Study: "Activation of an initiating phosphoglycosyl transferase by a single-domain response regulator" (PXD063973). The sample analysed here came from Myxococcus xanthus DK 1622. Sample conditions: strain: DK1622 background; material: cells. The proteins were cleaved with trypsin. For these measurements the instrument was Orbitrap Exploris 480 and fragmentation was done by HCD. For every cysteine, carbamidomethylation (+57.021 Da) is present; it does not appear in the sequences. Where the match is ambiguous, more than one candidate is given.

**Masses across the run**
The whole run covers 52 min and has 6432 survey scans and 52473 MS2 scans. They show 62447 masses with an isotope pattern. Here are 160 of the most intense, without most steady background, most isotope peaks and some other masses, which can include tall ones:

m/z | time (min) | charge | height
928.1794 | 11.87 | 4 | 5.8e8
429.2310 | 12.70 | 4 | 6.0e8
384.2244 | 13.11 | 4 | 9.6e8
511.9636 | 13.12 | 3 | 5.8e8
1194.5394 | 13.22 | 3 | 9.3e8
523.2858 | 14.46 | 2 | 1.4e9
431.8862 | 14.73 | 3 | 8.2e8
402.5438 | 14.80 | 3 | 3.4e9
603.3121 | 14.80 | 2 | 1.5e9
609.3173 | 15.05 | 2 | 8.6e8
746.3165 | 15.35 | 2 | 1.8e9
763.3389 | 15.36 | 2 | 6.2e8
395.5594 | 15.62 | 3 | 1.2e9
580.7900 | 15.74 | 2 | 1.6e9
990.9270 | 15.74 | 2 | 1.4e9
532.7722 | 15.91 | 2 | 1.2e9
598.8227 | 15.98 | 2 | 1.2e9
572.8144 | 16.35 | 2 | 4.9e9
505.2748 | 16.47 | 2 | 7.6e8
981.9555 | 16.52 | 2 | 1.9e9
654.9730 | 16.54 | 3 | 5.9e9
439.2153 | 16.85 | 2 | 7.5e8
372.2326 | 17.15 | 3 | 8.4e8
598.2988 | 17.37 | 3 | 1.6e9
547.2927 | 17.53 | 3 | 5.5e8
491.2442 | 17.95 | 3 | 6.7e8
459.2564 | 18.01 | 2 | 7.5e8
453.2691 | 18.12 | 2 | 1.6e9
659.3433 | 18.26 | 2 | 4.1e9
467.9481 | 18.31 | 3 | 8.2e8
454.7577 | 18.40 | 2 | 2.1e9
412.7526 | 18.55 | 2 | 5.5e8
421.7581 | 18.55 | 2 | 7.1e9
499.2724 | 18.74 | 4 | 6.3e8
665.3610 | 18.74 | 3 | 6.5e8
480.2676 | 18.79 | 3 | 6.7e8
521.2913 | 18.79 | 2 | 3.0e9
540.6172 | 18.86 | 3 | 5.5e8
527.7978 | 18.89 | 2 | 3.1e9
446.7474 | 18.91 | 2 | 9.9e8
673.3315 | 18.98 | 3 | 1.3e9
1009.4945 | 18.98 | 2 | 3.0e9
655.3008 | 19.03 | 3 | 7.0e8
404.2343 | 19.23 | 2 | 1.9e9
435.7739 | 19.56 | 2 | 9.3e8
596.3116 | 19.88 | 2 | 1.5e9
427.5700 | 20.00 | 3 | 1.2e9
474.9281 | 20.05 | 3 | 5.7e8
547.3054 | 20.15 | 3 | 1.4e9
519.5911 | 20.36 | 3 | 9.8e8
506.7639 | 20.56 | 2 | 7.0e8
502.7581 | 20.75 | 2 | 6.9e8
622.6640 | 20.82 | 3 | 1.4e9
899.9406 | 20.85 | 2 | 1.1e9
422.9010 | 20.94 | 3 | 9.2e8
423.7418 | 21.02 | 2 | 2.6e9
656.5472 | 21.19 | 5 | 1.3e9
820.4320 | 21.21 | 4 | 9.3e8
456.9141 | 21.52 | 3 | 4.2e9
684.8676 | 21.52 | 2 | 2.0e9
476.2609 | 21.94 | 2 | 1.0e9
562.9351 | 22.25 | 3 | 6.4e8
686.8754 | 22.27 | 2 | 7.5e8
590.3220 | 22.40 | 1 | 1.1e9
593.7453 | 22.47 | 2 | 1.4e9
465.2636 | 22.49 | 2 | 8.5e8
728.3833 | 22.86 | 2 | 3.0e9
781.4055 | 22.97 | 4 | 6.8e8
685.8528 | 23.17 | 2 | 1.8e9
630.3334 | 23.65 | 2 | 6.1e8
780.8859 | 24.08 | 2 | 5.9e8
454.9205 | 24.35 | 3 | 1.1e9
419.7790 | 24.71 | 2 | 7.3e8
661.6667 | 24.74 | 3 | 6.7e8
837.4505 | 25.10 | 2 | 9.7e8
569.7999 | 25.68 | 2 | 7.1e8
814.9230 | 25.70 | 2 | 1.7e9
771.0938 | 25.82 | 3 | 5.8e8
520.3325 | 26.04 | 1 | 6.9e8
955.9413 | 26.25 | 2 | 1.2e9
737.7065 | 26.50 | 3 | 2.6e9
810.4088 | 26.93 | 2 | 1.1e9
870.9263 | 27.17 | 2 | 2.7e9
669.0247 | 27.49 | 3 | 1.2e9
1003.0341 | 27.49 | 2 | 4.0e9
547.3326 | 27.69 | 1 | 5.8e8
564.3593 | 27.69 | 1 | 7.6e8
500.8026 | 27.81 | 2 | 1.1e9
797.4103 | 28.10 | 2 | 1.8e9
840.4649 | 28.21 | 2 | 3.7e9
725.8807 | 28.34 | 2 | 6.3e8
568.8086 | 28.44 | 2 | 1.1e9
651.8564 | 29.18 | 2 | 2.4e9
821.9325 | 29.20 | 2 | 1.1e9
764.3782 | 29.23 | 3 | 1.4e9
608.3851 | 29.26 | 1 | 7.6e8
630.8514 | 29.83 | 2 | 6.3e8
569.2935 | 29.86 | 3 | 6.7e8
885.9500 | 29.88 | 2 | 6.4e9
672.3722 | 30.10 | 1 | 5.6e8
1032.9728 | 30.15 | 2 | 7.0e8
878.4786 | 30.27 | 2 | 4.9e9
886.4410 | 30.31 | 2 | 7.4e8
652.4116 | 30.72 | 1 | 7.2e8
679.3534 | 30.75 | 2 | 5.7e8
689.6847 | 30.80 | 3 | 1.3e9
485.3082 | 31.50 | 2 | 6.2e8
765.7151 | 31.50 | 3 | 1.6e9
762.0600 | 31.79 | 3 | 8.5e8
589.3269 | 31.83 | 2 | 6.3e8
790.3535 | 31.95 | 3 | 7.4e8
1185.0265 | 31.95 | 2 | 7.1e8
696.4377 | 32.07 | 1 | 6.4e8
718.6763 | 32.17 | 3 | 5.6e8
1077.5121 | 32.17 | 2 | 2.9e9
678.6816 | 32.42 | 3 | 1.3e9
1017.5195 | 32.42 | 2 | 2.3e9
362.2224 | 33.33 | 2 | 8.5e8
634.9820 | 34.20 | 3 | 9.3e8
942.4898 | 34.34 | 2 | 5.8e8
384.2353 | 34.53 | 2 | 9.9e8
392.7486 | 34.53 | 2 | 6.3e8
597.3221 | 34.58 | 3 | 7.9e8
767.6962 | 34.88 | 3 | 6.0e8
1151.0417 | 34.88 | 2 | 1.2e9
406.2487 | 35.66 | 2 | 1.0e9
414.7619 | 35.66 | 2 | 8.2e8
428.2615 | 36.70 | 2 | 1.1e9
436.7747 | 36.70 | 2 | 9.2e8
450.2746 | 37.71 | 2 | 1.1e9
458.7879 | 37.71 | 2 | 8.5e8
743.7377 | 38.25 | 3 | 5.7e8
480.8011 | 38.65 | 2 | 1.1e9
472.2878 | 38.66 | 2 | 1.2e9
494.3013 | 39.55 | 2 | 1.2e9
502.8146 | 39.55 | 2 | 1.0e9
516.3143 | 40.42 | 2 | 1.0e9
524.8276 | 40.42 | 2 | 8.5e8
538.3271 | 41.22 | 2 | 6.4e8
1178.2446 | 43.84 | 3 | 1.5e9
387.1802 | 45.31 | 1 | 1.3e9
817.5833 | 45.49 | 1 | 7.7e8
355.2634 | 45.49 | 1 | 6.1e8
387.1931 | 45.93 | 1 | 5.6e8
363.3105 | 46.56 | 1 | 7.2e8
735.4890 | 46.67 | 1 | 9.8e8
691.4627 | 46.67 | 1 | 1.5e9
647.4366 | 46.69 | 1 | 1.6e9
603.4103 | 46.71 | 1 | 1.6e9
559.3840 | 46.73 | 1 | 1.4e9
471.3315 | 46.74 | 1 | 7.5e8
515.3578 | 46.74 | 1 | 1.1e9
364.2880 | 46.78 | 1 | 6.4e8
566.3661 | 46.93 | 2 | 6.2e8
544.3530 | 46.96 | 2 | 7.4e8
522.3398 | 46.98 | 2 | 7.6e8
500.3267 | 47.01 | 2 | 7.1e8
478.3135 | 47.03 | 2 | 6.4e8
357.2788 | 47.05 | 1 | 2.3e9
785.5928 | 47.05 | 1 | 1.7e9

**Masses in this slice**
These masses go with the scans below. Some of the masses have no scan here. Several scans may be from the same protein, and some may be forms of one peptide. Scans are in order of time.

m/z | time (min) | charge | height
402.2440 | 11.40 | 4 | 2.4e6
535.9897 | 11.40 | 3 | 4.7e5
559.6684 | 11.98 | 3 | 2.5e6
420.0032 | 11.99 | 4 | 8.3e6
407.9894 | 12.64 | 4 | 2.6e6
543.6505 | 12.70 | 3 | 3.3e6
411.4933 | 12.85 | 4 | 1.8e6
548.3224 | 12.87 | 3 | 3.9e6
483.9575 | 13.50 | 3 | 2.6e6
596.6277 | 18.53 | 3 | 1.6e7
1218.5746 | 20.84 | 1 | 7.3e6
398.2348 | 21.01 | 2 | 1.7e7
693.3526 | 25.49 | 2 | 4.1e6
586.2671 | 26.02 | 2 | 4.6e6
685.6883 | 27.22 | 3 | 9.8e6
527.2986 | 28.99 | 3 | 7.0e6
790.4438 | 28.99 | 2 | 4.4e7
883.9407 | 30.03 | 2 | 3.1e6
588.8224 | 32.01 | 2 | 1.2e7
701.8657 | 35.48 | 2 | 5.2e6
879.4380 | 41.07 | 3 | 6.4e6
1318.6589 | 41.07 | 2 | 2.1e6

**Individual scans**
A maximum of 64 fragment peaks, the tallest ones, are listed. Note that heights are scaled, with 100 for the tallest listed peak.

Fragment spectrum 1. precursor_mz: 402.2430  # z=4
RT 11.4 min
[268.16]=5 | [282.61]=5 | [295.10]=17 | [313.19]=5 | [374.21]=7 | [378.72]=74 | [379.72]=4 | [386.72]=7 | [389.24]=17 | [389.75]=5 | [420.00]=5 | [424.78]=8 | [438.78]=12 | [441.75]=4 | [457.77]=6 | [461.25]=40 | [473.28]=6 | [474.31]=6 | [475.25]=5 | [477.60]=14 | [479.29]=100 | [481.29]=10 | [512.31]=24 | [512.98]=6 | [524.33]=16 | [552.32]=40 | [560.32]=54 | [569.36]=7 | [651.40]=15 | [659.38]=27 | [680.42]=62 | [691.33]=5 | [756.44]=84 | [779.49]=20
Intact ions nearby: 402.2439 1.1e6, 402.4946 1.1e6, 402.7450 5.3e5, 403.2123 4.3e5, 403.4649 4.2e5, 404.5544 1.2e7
Fragment matches: 374.21 [y3 +QAR], 461.25 [y4 +S], 560.32 [y5 +V], 659.38 [y6 +V], 756.44 [y7 +P], 378.72 [y7 2+], 479.29 [y14 3+], 512.31 [y15 3+ +V], 481.29 [b5], 651.40 [b7 +VA]
Ranked matches:
  AVGRPVAAKPVVSQAR - 98%
Source protein: Vegetative protein (MXAN_7355, Q1CVW0)

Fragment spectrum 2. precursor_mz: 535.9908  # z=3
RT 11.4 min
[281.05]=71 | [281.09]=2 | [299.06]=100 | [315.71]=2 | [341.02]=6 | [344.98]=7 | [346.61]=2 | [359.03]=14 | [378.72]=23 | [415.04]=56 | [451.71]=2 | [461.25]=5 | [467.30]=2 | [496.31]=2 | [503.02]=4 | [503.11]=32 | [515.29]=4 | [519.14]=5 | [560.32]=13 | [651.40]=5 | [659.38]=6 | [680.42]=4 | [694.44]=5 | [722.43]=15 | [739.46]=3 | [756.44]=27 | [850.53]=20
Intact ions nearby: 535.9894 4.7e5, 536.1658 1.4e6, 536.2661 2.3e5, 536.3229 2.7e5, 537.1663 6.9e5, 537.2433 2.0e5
Same neutral mass as scan 1, at another charge and at about the same time. The peaks in common include that scan's b7, y4, y5, y6, y7 and y7 2+.
Fragment matches: 461.25 [y4], 560.32 [y5 +V], 659.38 [y6 +V], 756.44 [y7 +P], 378.72 [y7 2+], 651.40 [b7], 722.43 [b8 +A], 850.53 [b9 +K], 467.30 [internal PVAAK]
Ranked matches:
  AVGRPVAAKPVVSQAR - 90%
Source protein: Vegetative protein (MXAN_7355, Q1CVW0)

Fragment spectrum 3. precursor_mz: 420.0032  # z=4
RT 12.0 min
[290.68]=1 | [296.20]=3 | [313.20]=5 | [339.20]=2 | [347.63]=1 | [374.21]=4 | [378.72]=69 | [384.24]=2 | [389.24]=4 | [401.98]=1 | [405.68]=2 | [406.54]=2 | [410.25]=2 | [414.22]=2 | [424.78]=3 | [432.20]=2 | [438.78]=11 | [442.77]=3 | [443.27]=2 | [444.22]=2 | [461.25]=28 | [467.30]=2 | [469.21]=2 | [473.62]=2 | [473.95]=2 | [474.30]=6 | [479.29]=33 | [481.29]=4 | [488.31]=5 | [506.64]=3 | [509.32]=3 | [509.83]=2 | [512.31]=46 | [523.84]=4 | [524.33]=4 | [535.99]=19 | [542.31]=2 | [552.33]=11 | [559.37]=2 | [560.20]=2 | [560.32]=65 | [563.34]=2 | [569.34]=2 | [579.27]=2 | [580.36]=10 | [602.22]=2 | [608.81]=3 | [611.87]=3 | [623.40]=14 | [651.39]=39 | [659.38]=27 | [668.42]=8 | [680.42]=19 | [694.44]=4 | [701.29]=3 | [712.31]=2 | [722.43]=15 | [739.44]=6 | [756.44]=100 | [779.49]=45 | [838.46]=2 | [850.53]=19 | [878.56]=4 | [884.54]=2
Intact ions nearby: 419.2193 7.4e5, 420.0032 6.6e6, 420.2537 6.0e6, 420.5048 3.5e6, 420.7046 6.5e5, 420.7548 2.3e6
Against scan 2, the neutral mass is about 71.03 Da heavier. Recurring here: scan 2's y4, y5, y6, y7 and y7 2+. Shifted by that mass: scan 2's b7 to 722.43 (b8 here).
Fragment matches: 374.21 [y3 +QAR], 461.25 [y4 +S], 560.32 [y5 +V], 659.38 [y6 +V], 756.44 [y7 +P], 378.72 [y7 2+], 442.77 [y8 2+ +K], 563.34 [y11 2+ +VAA], 611.87 [y12 2+ +P], 479.29 [y14 3+ +GR], 512.31 [y15 3+ +V], 535.99 [y16 3+ +A], 552.33 [b6], 651.39 [b7 +V], 722.43 [b8 +A], 444.22 [y4-NH3], 542.31 [y5-H2O], 524.33 [a6], 623.40 [a7], 694.44 [a8], 296.20 [internal PVV], 313.20 [internal VGR], 339.20 [internal PVAA], 384.24 [internal AVGR], 410.25 [internal VGRP], 467.30 [internal PVAAK]
Ranked matches:
  AAVGRPVAAKPVVSQAR - 99%
Source protein: Vegetative protein (MXAN_7355, Q1CVW0)

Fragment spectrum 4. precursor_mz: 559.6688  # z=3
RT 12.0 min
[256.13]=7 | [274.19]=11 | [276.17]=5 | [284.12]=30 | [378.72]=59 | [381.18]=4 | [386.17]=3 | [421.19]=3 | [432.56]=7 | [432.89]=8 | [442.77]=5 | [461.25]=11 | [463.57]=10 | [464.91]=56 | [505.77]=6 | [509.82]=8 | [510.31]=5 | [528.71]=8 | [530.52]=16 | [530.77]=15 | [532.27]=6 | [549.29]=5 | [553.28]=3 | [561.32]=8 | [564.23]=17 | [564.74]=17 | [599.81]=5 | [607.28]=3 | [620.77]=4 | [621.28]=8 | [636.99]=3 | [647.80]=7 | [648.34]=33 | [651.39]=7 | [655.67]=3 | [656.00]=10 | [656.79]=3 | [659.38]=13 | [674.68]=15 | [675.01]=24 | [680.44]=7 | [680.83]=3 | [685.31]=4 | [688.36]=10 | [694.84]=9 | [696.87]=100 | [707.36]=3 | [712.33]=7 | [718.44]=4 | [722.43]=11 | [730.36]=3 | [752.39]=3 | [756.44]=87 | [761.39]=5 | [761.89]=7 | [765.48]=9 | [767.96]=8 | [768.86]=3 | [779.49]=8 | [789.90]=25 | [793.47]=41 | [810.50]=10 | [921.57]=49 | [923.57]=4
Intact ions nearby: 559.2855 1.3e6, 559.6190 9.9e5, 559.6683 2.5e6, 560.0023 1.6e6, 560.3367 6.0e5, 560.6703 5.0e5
The same neutral mass as scan 3, in a different charge state and at about the same time. Shared peaks include that scan's b7, b8, y4, y6, y7, y7 2+ and y8 2+.
Fragment matches: 461.25 [y4], 659.38 [y6 +VV], 756.44 [y7 +P], 378.72 [y7 2+], 442.77 [y8 2+ +K], 767.96 [y15 2+], 651.39 [b7], 722.43 [b8 +A], 793.47 [b9 +A], 921.57 [b10 +K], 509.82 [b11 2+ +P], 765.48 [a9]
Ranked matches:
  AAVGRPVAAKPVVSQAR - 99%
Source protein: Vegetative protein (MXAN_7355, Q1CVW0)

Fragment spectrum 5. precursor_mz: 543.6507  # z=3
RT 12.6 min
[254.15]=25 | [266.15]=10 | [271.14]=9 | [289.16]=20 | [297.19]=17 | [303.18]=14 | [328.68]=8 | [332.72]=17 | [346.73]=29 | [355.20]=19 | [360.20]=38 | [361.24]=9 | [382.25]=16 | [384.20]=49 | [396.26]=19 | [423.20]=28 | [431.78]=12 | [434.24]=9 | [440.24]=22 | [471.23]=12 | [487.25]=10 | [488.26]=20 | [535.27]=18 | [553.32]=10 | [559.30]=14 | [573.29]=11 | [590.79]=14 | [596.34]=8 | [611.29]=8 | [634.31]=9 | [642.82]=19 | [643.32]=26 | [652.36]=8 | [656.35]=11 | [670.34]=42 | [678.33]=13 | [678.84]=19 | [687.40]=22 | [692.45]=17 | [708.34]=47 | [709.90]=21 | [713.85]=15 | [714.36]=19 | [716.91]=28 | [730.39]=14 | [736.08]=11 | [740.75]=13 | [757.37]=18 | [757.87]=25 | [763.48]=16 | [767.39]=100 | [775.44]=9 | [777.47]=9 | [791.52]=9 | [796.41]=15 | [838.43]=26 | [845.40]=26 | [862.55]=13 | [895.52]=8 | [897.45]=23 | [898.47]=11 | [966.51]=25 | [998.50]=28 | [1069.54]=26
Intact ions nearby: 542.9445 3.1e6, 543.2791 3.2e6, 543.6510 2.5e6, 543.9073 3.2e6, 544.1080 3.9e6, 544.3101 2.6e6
Fragment matches: 573.29 [y5], 670.34 [y6 +P], 767.39 [y7 +P], 384.20 [y7 2+], 838.43 [y8 +A], 297.19 [b6 2+], 692.45 [b7 +V], 346.73 [b7 2+], 791.52 [b8 +V], 396.26 [b8 2+], 862.55 [b9 +A], 431.78 [b9 2+], 266.15 [internal PAP]
Ranked matches:
  KKAPAPVVAPPPAEEK - 90%
Source protein: Vegetative protein (MXAN_7355, Q1CVW0)
Likely co-fragmented peptide: LSAASQATTNELHQR, 3+, precursor 542.94. Ions: 303.18 [y2], 440.24 [y3], 553.32 [y4], 796.41 [y6], 897.45 [y7], 998.50 [y8], 1069.54 [y9]

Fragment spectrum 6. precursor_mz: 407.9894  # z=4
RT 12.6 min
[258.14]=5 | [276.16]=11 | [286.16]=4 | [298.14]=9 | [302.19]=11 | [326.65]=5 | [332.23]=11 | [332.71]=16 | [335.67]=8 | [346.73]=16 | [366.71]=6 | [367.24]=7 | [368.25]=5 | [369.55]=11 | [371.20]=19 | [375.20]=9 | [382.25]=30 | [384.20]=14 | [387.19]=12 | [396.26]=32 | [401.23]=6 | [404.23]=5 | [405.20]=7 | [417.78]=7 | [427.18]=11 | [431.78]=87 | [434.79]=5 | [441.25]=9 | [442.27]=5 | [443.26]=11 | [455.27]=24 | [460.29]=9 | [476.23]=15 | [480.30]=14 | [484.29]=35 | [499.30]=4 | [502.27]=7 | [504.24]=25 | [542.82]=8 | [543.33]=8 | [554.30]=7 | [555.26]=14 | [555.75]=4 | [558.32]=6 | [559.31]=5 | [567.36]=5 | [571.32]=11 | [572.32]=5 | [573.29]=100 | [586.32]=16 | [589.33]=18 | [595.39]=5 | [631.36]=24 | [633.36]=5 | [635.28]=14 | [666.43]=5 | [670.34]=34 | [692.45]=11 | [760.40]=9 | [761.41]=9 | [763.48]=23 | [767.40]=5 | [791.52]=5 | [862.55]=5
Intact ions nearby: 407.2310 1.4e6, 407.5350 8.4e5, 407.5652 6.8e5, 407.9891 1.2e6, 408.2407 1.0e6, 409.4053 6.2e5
Same neutral mass as scan 5, at another charge and at about the same time. Recurring here: that scan's b8, b8 2+, b9, b9 2+, y5, y6, y7 and y7 2+.
Fragment matches: 276.16 [y2 +EK], 405.20 [y3 +E], 476.23 [y4 +A], 573.29 [y5 +P], 670.34 [y6 +P], 335.67 [y6 2+], 767.40 [y7 +P], 384.20 [y7 2+], 692.45 [b7], 346.73 [b7 2+], 791.52 [b8 +V], 396.26 [b8 2+], 862.55 [b9 +A], 431.78 [b9 2+], 480.30 [b10 2+ +P], 258.14 [y2-H2O], 387.19 [y3-H2O], 375.20 [y7-H2O 2+], 558.32 [y11-H2O 2+], 298.14 [internal PAE], 367.24 [internal APVV], 427.18 [internal PAEE]
Ranked matches:
  KKAPAPVVAPPPAEEK - 99%
Source protein: Vegetative protein (MXAN_7355, Q1CVW0)
Likely co-fragmented peptide: VRDLFEQGKK, 3+, precursor 407.23. Ions: 332.23 [y3], 371.20 [b3], 460.29 [y4], 484.29 [b4], 589.33 [y5], 631.36 [b5], 760.40 [b6]

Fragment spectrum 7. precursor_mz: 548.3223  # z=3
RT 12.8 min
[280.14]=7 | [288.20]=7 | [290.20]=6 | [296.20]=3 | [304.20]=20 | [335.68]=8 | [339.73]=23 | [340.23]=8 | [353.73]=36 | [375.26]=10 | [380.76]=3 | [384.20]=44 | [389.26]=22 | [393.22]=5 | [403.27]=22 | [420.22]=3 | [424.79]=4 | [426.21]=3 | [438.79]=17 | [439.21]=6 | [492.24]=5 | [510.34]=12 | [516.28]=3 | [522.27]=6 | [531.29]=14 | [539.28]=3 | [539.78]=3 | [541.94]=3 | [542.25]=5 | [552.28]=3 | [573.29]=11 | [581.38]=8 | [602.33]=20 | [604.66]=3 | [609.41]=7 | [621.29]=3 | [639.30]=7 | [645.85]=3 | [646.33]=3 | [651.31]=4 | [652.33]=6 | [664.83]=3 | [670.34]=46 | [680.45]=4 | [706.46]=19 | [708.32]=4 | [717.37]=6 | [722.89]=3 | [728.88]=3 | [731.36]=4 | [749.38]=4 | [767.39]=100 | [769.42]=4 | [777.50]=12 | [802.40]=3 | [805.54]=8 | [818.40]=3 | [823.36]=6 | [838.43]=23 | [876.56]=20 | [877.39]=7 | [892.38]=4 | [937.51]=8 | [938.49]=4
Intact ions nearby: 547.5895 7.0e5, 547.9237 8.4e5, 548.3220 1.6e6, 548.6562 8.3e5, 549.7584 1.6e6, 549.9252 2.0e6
Fragment matches: 573.29 [y5], 670.34 [y6 +P], 335.68 [y6 2+], 767.39 [y7 +P], 384.20 [y7 2+], 838.43 [y8 +A], 937.51 [y9 +V], 510.34 [b5], 304.20 [b6 2+ +P], 706.46 [b7 +V], 353.73 [b7 2+], 805.54 [b8 +V], 403.27 [b8 2+], 876.56 [b9 +A], 438.79 [b9 2+], 652.33 [y6-H2O], 749.38 [y7-H2O], 296.20 [internal PVV], 492.24 [internal PPPAE], 621.29 [internal PPPAEE]
Ranked matches:
  K(me)KAPAPVVAPPPAEEK - 20%
  KK(me)APAPVVAPPPAEEK - 20%
The doubt is over which residue is modified.
Source protein: Vegetative protein (MXAN_7355, Q1CVW0), if the peptide is right

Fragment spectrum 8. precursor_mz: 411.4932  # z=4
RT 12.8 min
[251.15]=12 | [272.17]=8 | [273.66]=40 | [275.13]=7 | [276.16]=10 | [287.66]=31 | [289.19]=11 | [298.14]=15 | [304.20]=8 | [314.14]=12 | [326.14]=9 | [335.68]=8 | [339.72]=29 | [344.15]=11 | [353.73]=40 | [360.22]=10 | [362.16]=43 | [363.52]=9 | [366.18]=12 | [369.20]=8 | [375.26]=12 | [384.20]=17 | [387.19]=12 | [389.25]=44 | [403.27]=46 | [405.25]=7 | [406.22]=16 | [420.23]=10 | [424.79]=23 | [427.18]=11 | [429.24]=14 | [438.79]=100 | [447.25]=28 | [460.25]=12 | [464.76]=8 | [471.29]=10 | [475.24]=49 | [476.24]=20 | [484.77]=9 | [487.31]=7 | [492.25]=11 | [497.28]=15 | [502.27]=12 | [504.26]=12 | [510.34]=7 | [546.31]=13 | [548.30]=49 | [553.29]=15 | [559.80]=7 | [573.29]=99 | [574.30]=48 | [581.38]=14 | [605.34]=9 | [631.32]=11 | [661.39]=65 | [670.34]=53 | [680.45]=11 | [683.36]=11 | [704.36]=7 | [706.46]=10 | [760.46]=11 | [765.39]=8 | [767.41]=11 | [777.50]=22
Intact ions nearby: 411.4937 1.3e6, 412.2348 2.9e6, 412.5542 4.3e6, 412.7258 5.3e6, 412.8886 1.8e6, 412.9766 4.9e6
Fragment matches: 276.16 [y2 +EK], 476.24 [y4 +AE], 573.29 [y5 +P], 670.34 [y6 +P], 335.68 [y6 2+], 767.41 [y7 +P], 384.20 [y7 2+], 510.34 [b5], 304.20 [b6 2+ +P], 706.46 [b7 +V], 353.73 [b7 2+], 403.27 [b8 2+ +V], 438.79 [b9 2+ +A], 487.31 [b10 2+ +P], 387.19 [y3-H2O], 460.25 [y9-H2O 2+], 298.14 [internal PAE], 427.18 [internal PAEE]
Ranked matches:
  K(me)KAPAPVVAPPPAEEK - 45%
  KK(me)APAPVVAPPPAEEK - 45%
The doubt is over which residue is modified.
Source protein: Vegetative protein (MXAN_7355, Q1CVW0)

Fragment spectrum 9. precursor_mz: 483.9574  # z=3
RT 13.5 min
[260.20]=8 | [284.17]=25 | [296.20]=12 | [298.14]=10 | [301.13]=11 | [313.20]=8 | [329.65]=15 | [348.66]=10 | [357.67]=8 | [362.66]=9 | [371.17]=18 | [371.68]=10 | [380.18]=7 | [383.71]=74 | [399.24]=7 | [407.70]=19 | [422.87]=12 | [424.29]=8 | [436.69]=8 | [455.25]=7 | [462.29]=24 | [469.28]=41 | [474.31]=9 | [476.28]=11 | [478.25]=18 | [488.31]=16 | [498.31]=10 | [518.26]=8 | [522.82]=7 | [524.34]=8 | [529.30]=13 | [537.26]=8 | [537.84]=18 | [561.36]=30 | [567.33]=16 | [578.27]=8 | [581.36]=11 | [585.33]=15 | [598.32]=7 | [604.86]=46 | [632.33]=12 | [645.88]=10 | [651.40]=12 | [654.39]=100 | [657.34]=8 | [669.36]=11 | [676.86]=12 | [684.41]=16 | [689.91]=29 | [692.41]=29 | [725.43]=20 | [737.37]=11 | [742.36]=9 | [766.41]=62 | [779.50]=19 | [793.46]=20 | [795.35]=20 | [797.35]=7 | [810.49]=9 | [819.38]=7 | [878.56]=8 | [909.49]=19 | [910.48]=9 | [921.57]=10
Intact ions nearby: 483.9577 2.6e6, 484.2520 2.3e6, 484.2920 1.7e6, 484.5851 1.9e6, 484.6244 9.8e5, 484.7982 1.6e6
Relative to scan 3, this peptide measures about 227.13 Da lighter. The peaks in common include scan 3's b7. Moved by the same mass, divided by the ion's charge: scan 3's y7 to 529.30 (y5 here), y12 2+ to 498.31 (y10 2+ here).
Fragment matches: 529.30 [y5], 498.31 [y10 2+], 604.86 [y12 2+ +GR], 654.39 [y13 2+ +V], 689.91 [y14 2+ +A], 651.40 [b7], 793.46 [b9 +AA], 921.57 [b10 +K], 645.88 [y13-NH3 2+], 725.43 [precursor 2+], 296.20 [internal PVV], 313.20 [internal VGR], 424.29 [internal KPVV]
Ranked matches:
  AAVGRPVAAKPVVSQ - 99%
Source protein: Vegetative protein (MXAN_7355, Q1CVW0)

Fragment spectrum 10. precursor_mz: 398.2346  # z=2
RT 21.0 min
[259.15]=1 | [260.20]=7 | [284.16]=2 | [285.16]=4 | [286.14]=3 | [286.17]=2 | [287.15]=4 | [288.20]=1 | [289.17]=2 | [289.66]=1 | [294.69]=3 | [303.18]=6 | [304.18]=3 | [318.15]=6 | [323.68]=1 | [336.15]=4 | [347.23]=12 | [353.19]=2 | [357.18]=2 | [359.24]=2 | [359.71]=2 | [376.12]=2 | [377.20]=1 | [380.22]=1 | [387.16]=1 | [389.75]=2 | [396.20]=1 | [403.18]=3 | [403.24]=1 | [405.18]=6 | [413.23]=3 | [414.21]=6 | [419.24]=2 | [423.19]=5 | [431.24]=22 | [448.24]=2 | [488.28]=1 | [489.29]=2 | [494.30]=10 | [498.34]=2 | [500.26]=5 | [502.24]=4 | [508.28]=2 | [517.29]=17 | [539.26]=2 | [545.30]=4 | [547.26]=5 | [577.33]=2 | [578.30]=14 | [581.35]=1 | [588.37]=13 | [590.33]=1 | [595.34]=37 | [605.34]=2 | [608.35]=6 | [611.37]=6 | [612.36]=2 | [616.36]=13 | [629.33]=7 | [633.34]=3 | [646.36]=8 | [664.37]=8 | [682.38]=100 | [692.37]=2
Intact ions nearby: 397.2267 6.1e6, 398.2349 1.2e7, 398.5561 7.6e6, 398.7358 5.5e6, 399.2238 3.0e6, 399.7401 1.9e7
Fragment matches: 260.20 [y2 +LK], 347.23 [y3 +S], 494.30 [y4 +F], 595.34 [y5 +T], 682.38 [y6 +S], 577.33 [y5-H2O], 289.17 [y5-H2O 2+], 289.66 [y5-NH3 2+], 664.37 [y6-H2O], 284.16 [b3-H2O], 431.24 [b4-H2O], 318.15 [internal STF-H2O], 336.15 [internal STF], 423.19 [internal STFS]
Ranked matches:
  ISTFSLK - 98%
Source protein: Enoyl-[acyl-carrier-protein] reductase [NADH] (MXAN_6034, Q1CZK4)

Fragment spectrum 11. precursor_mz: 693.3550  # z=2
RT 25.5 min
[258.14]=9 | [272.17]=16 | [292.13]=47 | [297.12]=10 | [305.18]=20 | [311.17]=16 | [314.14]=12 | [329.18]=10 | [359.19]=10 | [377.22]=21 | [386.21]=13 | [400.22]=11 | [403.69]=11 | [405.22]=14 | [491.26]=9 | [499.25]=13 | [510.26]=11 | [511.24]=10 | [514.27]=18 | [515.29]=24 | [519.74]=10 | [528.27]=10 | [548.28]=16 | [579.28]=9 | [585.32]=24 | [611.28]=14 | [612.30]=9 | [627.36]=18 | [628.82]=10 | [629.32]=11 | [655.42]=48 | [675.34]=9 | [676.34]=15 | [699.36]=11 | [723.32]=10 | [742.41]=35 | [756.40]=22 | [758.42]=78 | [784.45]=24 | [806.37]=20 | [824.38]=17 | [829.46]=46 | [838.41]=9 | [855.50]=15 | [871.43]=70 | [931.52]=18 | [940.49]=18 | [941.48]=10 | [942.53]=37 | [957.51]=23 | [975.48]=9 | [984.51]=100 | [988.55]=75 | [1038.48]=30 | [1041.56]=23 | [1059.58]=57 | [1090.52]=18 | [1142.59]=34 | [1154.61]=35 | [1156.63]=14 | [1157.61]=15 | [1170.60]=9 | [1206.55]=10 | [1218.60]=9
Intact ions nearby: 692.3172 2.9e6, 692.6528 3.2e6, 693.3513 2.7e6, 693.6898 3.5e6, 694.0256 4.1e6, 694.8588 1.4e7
Fragment matches: 305.18 [y3 +SAK], 491.26 [y4 +W], 548.28 [y5 +G], 758.42 [y7 +PL], 829.46 [y8 +A], 957.51 [y9 +Q], 1142.59 [y11 +GQ], 838.41 [b8], 940.49 [y9-NH3]
Ranked matches:
  GWGQQAPLGWSAK - 99%
Source protein: Enoyl-[acyl-carrier-protein] reductase [NADH] (MXAN_6034, Q1CZK4)
Likely co-fragmented peptide: STKYDQTVDVSINLGVDPK, 3+, precursor 693.69. Ions: 742.41 [y7], 824.38 [b7], 942.53 [y9], 1038.48 [b9]

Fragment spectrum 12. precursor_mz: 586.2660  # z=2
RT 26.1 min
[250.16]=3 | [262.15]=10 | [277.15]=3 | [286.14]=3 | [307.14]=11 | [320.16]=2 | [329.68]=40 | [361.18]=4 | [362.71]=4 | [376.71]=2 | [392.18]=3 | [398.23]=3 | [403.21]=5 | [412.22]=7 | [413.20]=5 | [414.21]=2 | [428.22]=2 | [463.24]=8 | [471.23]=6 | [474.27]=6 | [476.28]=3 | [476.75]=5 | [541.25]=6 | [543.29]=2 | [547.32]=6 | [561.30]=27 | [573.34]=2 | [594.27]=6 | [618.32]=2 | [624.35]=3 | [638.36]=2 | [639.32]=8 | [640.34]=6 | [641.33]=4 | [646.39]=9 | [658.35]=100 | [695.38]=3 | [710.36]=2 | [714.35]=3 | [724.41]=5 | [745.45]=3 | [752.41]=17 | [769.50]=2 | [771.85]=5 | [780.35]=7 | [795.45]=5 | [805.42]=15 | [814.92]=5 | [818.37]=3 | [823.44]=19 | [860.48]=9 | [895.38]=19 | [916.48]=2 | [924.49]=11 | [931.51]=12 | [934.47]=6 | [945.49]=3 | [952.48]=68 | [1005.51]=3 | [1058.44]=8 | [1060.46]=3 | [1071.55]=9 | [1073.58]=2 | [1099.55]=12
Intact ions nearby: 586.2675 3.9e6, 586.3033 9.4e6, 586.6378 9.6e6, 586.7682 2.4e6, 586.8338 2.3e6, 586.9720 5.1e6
Fragment matches: 307.14 [y2 +CK], 463.24 [y4 +GV], 594.27 [y5 +M], 780.35 [y6 +W], 895.38 [y7 +D], 1058.44 [y8 +Y], 277.15 [b2 +IY], 392.18 [b3 +D]
Ranked matches:
  IYDWMGVCK - 90%
Source protein: Enoyl-[acyl-carrier-protein] reductase [NADH] (MXAN_6034, Q1CZK4)

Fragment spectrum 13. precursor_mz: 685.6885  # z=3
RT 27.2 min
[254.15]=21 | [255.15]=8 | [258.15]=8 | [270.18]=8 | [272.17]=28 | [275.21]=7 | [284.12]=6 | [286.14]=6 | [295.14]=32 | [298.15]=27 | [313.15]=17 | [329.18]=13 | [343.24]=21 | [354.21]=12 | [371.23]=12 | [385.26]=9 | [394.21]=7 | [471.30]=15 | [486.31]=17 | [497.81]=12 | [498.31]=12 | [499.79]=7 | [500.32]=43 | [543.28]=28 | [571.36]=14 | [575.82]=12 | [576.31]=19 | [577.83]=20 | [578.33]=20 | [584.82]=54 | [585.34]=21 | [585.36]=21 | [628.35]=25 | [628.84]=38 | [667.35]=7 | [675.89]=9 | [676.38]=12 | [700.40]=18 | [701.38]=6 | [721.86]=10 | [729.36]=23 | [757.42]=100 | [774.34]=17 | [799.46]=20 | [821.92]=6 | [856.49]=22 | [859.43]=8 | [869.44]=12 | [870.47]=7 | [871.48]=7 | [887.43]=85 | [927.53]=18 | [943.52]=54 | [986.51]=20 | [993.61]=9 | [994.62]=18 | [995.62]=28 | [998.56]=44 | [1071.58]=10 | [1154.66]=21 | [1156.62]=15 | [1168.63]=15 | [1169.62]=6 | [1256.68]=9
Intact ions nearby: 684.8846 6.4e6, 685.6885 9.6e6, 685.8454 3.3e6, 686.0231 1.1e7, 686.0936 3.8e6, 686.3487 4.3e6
Fragment matches: 272.17 [y2 +PR], 385.26 [y3 +L], 486.31 [y4 +T], 700.40 [y6 +DV], 757.42 [y7 +G], 856.49 [y8 +V], 943.52 [y9 +S], 1071.58 [y10 +Q], 1168.63 [y11 +P], 584.82 [y11 2+], 774.34 [b7], 887.43 [b8 +L], 255.15 [y2-NH3], 575.82 [y11-H2O 2+], 576.31 [y11-NH3 2+], 859.43 [a8], 295.14 [internal PQS-H2O], 313.15 [internal PQS]
Ranked matches:
  SAWKDDALPQSVGDVTLPR - 99%
Source protein: Vegetative protein (MXAN_7355, Q1CVW0)

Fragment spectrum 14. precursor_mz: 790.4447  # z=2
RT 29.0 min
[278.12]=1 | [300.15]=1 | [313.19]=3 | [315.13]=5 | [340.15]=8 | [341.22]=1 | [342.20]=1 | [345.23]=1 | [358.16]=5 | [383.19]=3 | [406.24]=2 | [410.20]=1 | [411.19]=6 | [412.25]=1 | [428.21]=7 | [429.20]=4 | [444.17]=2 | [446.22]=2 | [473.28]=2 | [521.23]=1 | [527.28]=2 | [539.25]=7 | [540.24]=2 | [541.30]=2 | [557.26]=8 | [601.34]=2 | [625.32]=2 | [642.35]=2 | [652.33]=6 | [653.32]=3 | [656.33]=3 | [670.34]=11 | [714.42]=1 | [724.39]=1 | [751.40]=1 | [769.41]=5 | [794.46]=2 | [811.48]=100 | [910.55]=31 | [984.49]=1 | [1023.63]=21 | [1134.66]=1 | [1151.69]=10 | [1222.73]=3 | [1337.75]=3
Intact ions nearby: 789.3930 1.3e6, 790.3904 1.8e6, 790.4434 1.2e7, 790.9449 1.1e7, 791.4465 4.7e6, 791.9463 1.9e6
Fragment matches: 345.23 [y3 +AVR], 473.28 [y4 +Q], 601.34 [y5 +Q], 714.42 [y6 +L], 811.48 [y7 +P], 406.24 [y7 2+], 910.55 [y8 +V], 1023.63 [y9 +L], 1151.69 [y10 +Q], 1222.73 [y11 +A], 1337.75 [y12 +D], 358.16 [b3 +ELD], 429.20 [b4 +A], 557.26 [b5 +Q], 670.34 [b6 +L], 769.41 [b7 +V], 794.46 [y7-NH3], 1134.66 [y10-NH3], 340.15 [b3-H2O], 411.19 [b4-H2O], 539.25 [b5-H2O], 652.33 [b6-H2O], 751.40 [b7-H2O], 642.35 [a6], 300.15 [internal LDA], 313.19 [internal AQL], 315.13 [internal DAQ], 341.22 [internal QLV], 412.25 [internal AQLV], 428.21 [internal LDAQ]
Ranked matches:
  ELDAQLVPLQQAVR - 99%
Source protein: Vegetative protein (MXAN_7355, Q1CVW0)

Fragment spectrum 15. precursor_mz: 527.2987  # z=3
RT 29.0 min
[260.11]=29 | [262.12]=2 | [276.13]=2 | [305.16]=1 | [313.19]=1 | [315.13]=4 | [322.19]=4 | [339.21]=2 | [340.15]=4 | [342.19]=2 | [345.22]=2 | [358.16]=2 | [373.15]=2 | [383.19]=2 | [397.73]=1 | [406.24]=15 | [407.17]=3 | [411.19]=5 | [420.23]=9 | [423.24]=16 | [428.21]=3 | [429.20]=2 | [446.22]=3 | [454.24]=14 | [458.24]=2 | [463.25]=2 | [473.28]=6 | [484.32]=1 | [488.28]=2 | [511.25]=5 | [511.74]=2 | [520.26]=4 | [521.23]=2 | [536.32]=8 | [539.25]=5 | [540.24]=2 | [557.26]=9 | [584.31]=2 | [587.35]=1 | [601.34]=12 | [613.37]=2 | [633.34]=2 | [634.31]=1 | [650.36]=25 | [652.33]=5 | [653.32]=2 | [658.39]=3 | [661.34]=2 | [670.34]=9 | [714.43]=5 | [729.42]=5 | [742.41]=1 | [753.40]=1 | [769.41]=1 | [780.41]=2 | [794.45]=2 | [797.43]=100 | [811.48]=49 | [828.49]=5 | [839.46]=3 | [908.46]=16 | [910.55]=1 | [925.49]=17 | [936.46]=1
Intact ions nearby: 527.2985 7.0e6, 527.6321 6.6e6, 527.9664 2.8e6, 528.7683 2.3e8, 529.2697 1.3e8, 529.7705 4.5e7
The same neutral mass as scan 14, in a different charge state and at about the same time. Recurring here: that scan's b7, y3, y4, y5, y6, y7, y7 2+ and y8.
Fragment matches: 345.22 [y3 +AVR], 473.28 [y4 +Q], 601.34 [y5 +Q], 714.43 [y6 +L], 811.48 [y7 +P], 406.24 [y7 2+], 910.55 [y8 +V], 358.16 [b3 +ELD], 429.20 [b4 +A], 557.26 [b5 +Q], 670.34 [b6 +L], 769.41 [b7 +V], 584.31 [y5-NH3], 794.45 [y7-NH3], 397.73 [y7-NH3 2+], 340.15 [b3-H2O], 411.19 [b4-H2O], 539.25 [b5-H2O], 652.33 [b6-H2O], 313.19 [internal AQL], 315.13 [internal DAQ], 339.21 [internal PLQ], 428.21 [internal LDAQ]
Ranked matches:
  ELDAQLVPLQQAVR - 99%
Source protein: Vegetative protein (MXAN_7355, Q1CVW0)

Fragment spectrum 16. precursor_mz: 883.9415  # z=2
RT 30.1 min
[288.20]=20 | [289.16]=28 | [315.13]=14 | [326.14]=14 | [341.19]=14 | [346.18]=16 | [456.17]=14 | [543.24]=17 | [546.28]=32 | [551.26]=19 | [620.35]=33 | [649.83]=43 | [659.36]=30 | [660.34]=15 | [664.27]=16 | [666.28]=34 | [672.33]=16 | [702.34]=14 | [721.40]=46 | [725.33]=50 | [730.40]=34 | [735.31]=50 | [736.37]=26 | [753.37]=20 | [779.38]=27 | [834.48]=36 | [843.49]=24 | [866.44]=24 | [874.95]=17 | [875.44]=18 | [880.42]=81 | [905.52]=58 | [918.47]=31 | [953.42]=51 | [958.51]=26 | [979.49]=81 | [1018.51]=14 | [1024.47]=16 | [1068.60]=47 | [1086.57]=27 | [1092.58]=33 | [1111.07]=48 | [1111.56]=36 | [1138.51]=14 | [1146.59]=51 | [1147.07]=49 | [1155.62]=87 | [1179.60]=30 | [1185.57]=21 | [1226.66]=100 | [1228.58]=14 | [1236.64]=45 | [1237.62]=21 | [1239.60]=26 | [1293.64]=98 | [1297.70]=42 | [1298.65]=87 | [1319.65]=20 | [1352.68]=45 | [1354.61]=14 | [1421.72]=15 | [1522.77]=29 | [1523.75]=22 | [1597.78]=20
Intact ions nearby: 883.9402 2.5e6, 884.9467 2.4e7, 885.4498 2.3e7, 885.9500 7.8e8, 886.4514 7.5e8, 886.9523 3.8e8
Fragment matches: 289.16 [y2 +NR], 551.26 [y4 +FD], 666.28 [y5 +D], 779.38 [y6 +L], 880.42 [y7 +T], 979.49 [y8 +V], 1092.58 [y9 +I], 1179.60 [y10 +S], 1236.64 [y11 +G], 1293.64 [y12 +G], 1421.72 [y13 +Q], 1522.77 [y14 +T], 346.18 [b3 +LMT], 702.34 [y13-H2O 2+], 753.37 [y14-NH3 2+], 874.95 [precursor-H2O 2+], 875.44 [precursor-NH3 2+]
Ranked matches:
  LMTQGGSIVTLDFDNR - 99%
Source protein: Enoyl-[acyl-carrier-protein] reductase [NADH] (MXAN_6034, Q1CZK4)

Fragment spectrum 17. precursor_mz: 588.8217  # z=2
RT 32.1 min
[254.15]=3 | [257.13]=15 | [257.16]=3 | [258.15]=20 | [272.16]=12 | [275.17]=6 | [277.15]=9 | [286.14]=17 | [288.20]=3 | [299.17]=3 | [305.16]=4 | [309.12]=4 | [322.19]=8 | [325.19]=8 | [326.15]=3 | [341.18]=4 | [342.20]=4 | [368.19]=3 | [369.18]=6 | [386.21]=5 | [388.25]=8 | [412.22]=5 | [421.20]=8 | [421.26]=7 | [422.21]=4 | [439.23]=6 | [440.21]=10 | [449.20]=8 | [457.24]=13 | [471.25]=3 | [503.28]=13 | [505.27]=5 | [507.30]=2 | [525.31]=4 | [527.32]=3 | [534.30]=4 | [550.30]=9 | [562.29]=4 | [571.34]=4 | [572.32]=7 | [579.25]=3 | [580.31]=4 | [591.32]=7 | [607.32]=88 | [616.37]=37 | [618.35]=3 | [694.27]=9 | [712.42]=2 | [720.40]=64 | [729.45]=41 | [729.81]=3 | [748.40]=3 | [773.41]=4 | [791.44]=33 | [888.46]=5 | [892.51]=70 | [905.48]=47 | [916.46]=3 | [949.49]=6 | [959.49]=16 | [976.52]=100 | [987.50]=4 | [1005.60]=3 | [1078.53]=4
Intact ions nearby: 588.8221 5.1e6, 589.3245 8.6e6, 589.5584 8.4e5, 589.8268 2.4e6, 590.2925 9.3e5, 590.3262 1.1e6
Fragment matches: 322.19 [y2 +FR], 421.26 [y3 +V], 550.30 [y4 +E], 607.32 [y5 +G], 720.40 [y6 +L], 791.44 [y7 +A], 905.48 [y8 +N], 976.52 [y9 +A], 272.16 [b3 +SIA], 386.21 [b4 +N], 457.24 [b5 +A], 305.16 [y2-NH3], 888.46 [y8-NH3], 959.49 [y9-NH3], 254.15 [b3-H2O], 368.19 [b4-H2O], 369.18 [b4-NH3], 439.23 [b5-H2O], 440.21 [b5-NH3], 580.31 [precursor-NH3 2+], 257.13 [internal ANA], 286.14 [internal GEV], 299.17 [internal IAN]
Ranked matches:
  SIANALGEVFR - 99%
Source protein: Vegetative protein (MXAN_7355, Q1CVW0)

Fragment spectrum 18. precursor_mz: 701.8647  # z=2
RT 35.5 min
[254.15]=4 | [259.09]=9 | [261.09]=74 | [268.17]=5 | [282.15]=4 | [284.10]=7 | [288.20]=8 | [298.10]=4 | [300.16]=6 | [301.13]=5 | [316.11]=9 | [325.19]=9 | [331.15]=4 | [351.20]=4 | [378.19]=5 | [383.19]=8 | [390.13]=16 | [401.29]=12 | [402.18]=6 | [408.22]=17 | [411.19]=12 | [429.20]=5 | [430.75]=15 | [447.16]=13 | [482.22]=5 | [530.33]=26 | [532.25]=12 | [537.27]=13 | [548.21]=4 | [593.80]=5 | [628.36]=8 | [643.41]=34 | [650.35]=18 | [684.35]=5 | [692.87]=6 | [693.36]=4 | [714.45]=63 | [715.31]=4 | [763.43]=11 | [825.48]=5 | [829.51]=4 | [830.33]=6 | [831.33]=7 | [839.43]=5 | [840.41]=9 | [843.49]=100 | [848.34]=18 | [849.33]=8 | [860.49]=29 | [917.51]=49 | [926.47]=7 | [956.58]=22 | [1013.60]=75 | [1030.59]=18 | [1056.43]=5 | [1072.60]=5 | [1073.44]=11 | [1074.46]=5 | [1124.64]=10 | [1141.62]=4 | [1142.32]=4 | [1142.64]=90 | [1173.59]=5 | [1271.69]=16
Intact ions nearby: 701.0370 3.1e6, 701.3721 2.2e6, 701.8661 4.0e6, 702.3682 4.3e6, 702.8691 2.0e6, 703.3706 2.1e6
Fragment matches: 288.20 [y2 +LR], 401.29 [y3 +L], 530.33 [y4 +E], 643.41 [y5 +L], 714.45 [y6 +A], 843.49 [y7 +E], 956.58 [y8 +L], 1013.60 [y9 +G], 1142.64 [y10 +E], 1271.69 [y11 +E], 261.09 [b2 +ME], 390.13 [b3 +E], 447.16 [b4 +G], 825.48 [y7-H2O], 1124.64 [y10-H2O], 692.87 [precursor-H2O 2+], 693.36 [precursor-NH3 2+], 259.09 [internal EE], 282.15 [internal EGL-H2O], 298.10 [internal EEG-H2O], 300.16 [internal EGL], 316.11 [internal EEG], 429.20 [internal EEGL]
Ranked matches:
  MEEGLEALELLR - 99%
Source protein: Vegetative protein (MXAN_7355, Q1CVW0)

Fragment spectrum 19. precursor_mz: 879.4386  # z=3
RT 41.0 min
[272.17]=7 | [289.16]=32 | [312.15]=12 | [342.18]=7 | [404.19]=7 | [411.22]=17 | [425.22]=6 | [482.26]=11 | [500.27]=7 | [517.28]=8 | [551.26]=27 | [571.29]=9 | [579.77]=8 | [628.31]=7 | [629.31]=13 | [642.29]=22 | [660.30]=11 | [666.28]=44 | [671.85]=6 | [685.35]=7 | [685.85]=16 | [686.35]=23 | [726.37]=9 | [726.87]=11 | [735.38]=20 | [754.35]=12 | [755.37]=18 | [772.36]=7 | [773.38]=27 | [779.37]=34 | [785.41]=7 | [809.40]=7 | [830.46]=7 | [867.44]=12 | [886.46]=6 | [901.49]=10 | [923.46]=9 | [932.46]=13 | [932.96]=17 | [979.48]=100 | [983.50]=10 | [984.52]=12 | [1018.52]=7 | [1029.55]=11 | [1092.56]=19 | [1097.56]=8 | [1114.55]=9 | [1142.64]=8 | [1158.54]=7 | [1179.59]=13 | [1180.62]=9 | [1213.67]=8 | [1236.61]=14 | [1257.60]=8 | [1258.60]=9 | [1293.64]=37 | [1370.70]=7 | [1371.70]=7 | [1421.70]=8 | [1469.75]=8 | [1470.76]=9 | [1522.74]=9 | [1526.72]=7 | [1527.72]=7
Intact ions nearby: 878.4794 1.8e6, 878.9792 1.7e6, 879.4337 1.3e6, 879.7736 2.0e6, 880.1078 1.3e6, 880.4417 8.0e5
Compared with scan 16, the neutral mass is about 869.43 Da heavier. Recurring here: scan 16's y5, y6, y8, y9, y10, y12, y13 and y14.
Fragment matches: 289.16 [y2 +NR], 404.19 [y3 +D], 551.26 [y4 +F], 666.28 [y5 +D], 779.37 [y6 +L], 979.48 [y8 +VT], 1092.56 [y9 +I], 1179.59 [y10 +S], 1236.61 [y11 +G], 1293.64 [y12 +G], 1421.70 [y13 +Q], 1522.74 [y14 +T], 932.46 [y17 2+ +PLM], 500.27 [b5], 660.30 [b6 +C], 773.38 [b7 +L], 1114.55 [b10 +PLM], 923.46 [y17-H2O 2+], 312.15 [b3-H2O], 411.22 [b4-H2O], 482.26 [b5-H2O], 642.29 [b6-H2O], 755.37 [b7-H2O], 1526.72 [b15-H2O], 1527.72 [b15-NH3], 342.18 [internal PLM], 571.29 [internal PLMTQ], 932.96 [y17 2+ isotope]
Ranked matches:
  ELSVACLPLMTQGGSIVTLDFDNR - 99%
Source protein: Enoyl-[acyl-carrier-protein] reductase [NADH] (MXAN_6034, Q1CZK4)

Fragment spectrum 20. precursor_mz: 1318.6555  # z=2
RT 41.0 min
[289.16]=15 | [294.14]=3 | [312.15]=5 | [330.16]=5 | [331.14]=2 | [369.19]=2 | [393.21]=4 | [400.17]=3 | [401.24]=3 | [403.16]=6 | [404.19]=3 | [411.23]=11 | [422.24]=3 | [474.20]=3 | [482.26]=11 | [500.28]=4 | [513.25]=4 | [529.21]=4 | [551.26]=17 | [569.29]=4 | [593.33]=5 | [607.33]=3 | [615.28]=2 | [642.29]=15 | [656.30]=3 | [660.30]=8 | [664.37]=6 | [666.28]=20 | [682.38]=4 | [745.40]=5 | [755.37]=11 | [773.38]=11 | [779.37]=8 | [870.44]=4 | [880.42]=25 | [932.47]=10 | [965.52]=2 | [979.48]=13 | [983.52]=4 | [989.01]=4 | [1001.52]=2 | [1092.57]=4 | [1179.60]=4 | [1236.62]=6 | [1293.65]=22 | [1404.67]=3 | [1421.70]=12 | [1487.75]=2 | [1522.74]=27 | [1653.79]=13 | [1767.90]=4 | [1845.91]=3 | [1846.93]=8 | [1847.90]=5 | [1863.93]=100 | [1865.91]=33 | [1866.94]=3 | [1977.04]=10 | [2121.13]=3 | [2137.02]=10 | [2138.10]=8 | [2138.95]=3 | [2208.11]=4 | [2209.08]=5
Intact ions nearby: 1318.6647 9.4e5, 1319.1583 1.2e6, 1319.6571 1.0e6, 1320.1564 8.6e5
Same neutral mass as scan 19, in a different charge state and at about the same time. The peaks in common include that scan's y8, y9, y10, y11, y12, y13, y14 and y17 2+.
Fragment matches: 289.16 [y2 +NR], 404.19 [y3 +D], 551.26 [y4 +F], 666.28 [y5 +D], 779.37 [y6 +L], 880.42 [y7 +T], 979.48 [y8 +V], 1092.57 [y9 +I], 1179.60 [y10 +S], 1236.62 [y11 +G], 1293.65 [y12 +G], 1421.70 [y13 +Q], 1522.74 [y14 +T], 1653.79 [y15 +M], 1863.93 [y17 +PL], 932.47 [y17 2+], 1977.04 [y18 +L], 989.01 [y18 2+], 2137.02 [y19 +C], 2208.11 [y20 +A], 330.16 [b3 +ELS], 500.28 [b5 +VA], 660.30 [b6 +C], 773.38 [b7 +L], 870.44 [b8 +P], 983.52 [b9 +L], 1404.67 [y13-NH3], 1845.91 [y17-H2O], 1846.93 [y17-NH3], 312.15 [b3-H2O], 411.23 [b4-H2O], 482.26 [b5-H2O], 642.29 [b6-H2O], 755.37 [b7-H2O], 965.52 [b9-H2O], 331.14 [internal VAC]
Ranked matches:
  ELSVACLPLMTQGGSIVTLDFDNR - 99%
Source protein: Enoyl-[acyl-carrier-protein] reductase [NADH] (MXAN_6034, Q1CZK4)

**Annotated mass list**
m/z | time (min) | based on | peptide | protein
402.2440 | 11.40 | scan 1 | AVGRPVAAKPVVSQAR | Vegetative protein (Q1CVW0)
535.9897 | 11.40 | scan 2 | AVGRPVAAKPVVSQAR | Vegetative protein (Q1CVW0)
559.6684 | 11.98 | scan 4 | AAVGRPVAAKPVVSQAR | Vegetative protein (Q1CVW0)
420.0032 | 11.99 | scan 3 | AAVGRPVAAKPVVSQAR | Vegetative protein (Q1CVW0)
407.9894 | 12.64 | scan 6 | KKAPAPVVAPPPAEEK | Vegetative protein (Q1CVW0)
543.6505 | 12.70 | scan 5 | KKAPAPVVAPPPAEEK | Vegetative protein (Q1CVW0)
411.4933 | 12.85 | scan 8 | K(me)KAPAPVVAPPPAEEK (site uncertain) | Vegetative protein (Q1CVW0)
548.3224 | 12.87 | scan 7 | K(me)KAPAPVVAPPPAEEK (only a guess) | Vegetative protein (Q1CVW0), if the peptide is right
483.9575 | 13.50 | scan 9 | AAVGRPVAAKPVVSQ | Vegetative protein (Q1CVW0)
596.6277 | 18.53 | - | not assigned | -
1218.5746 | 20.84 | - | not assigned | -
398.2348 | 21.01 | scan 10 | ISTFSLK | Enoyl-[acyl-carrier-protein] reductase [NADH] (Q1CZK4)
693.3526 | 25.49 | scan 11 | GWGQQAPLGWSAK | Enoyl-[acyl-carrier-protein] reductase [NADH] (Q1CZK4)
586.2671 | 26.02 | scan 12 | IYDWMGVCK | Enoyl-[acyl-carrier-protein] reductase [NADH] (Q1CZK4)
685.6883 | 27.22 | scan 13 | SAWKDDALPQSVGDVTLPR | Vegetative protein (Q1CVW0)
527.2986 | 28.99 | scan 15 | ELDAQLVPLQQAVR | Vegetative protein (Q1CVW0)
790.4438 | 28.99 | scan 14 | ELDAQLVPLQQAVR | Vegetative protein (Q1CVW0)
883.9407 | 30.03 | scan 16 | LMTQGGSIVTLDFDNR | Enoyl-[acyl-carrier-protein] reductase [NADH] (Q1CZK4)
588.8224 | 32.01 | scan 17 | SIANALGEVFR | Vegetative protein (Q1CVW0)
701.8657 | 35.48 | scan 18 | MEEGLEALELLR | Vegetative protein (Q1CVW0)
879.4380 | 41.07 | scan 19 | ELSVACLPLMTQGGSIVTLDFDNR | Enoyl-[acyl-carrier-protein] reductase [NADH] (Q1CZK4)
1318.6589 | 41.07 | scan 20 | ELSVACLPLMTQGGSIVTLDFDNR | Enoyl-[acyl-carrier-protein] reductase [NADH] (Q1CZK4)

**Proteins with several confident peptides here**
- Scans 1, 2, 3, 4, 5, 6, 8, 9, 13, 14, 15, 17 and 18: 8 peptides of Vegetative protein (MXAN_7355, Q1CVW0). These scans cover residues 2-12, 14-27, 29-40, 84-100, 141-159 and 174-189 of its 264 residues. Scan 7 may belong here too.
- Scans 10, 11, 12, 16, 19 and 20: 5 peptides of Enoyl-[acyl-carrier-protein] reductase [NADH] (MXAN_6034, Q1CZK4). These scans cover residues 117-147, 152-160 and 206-218 of its 272 residues.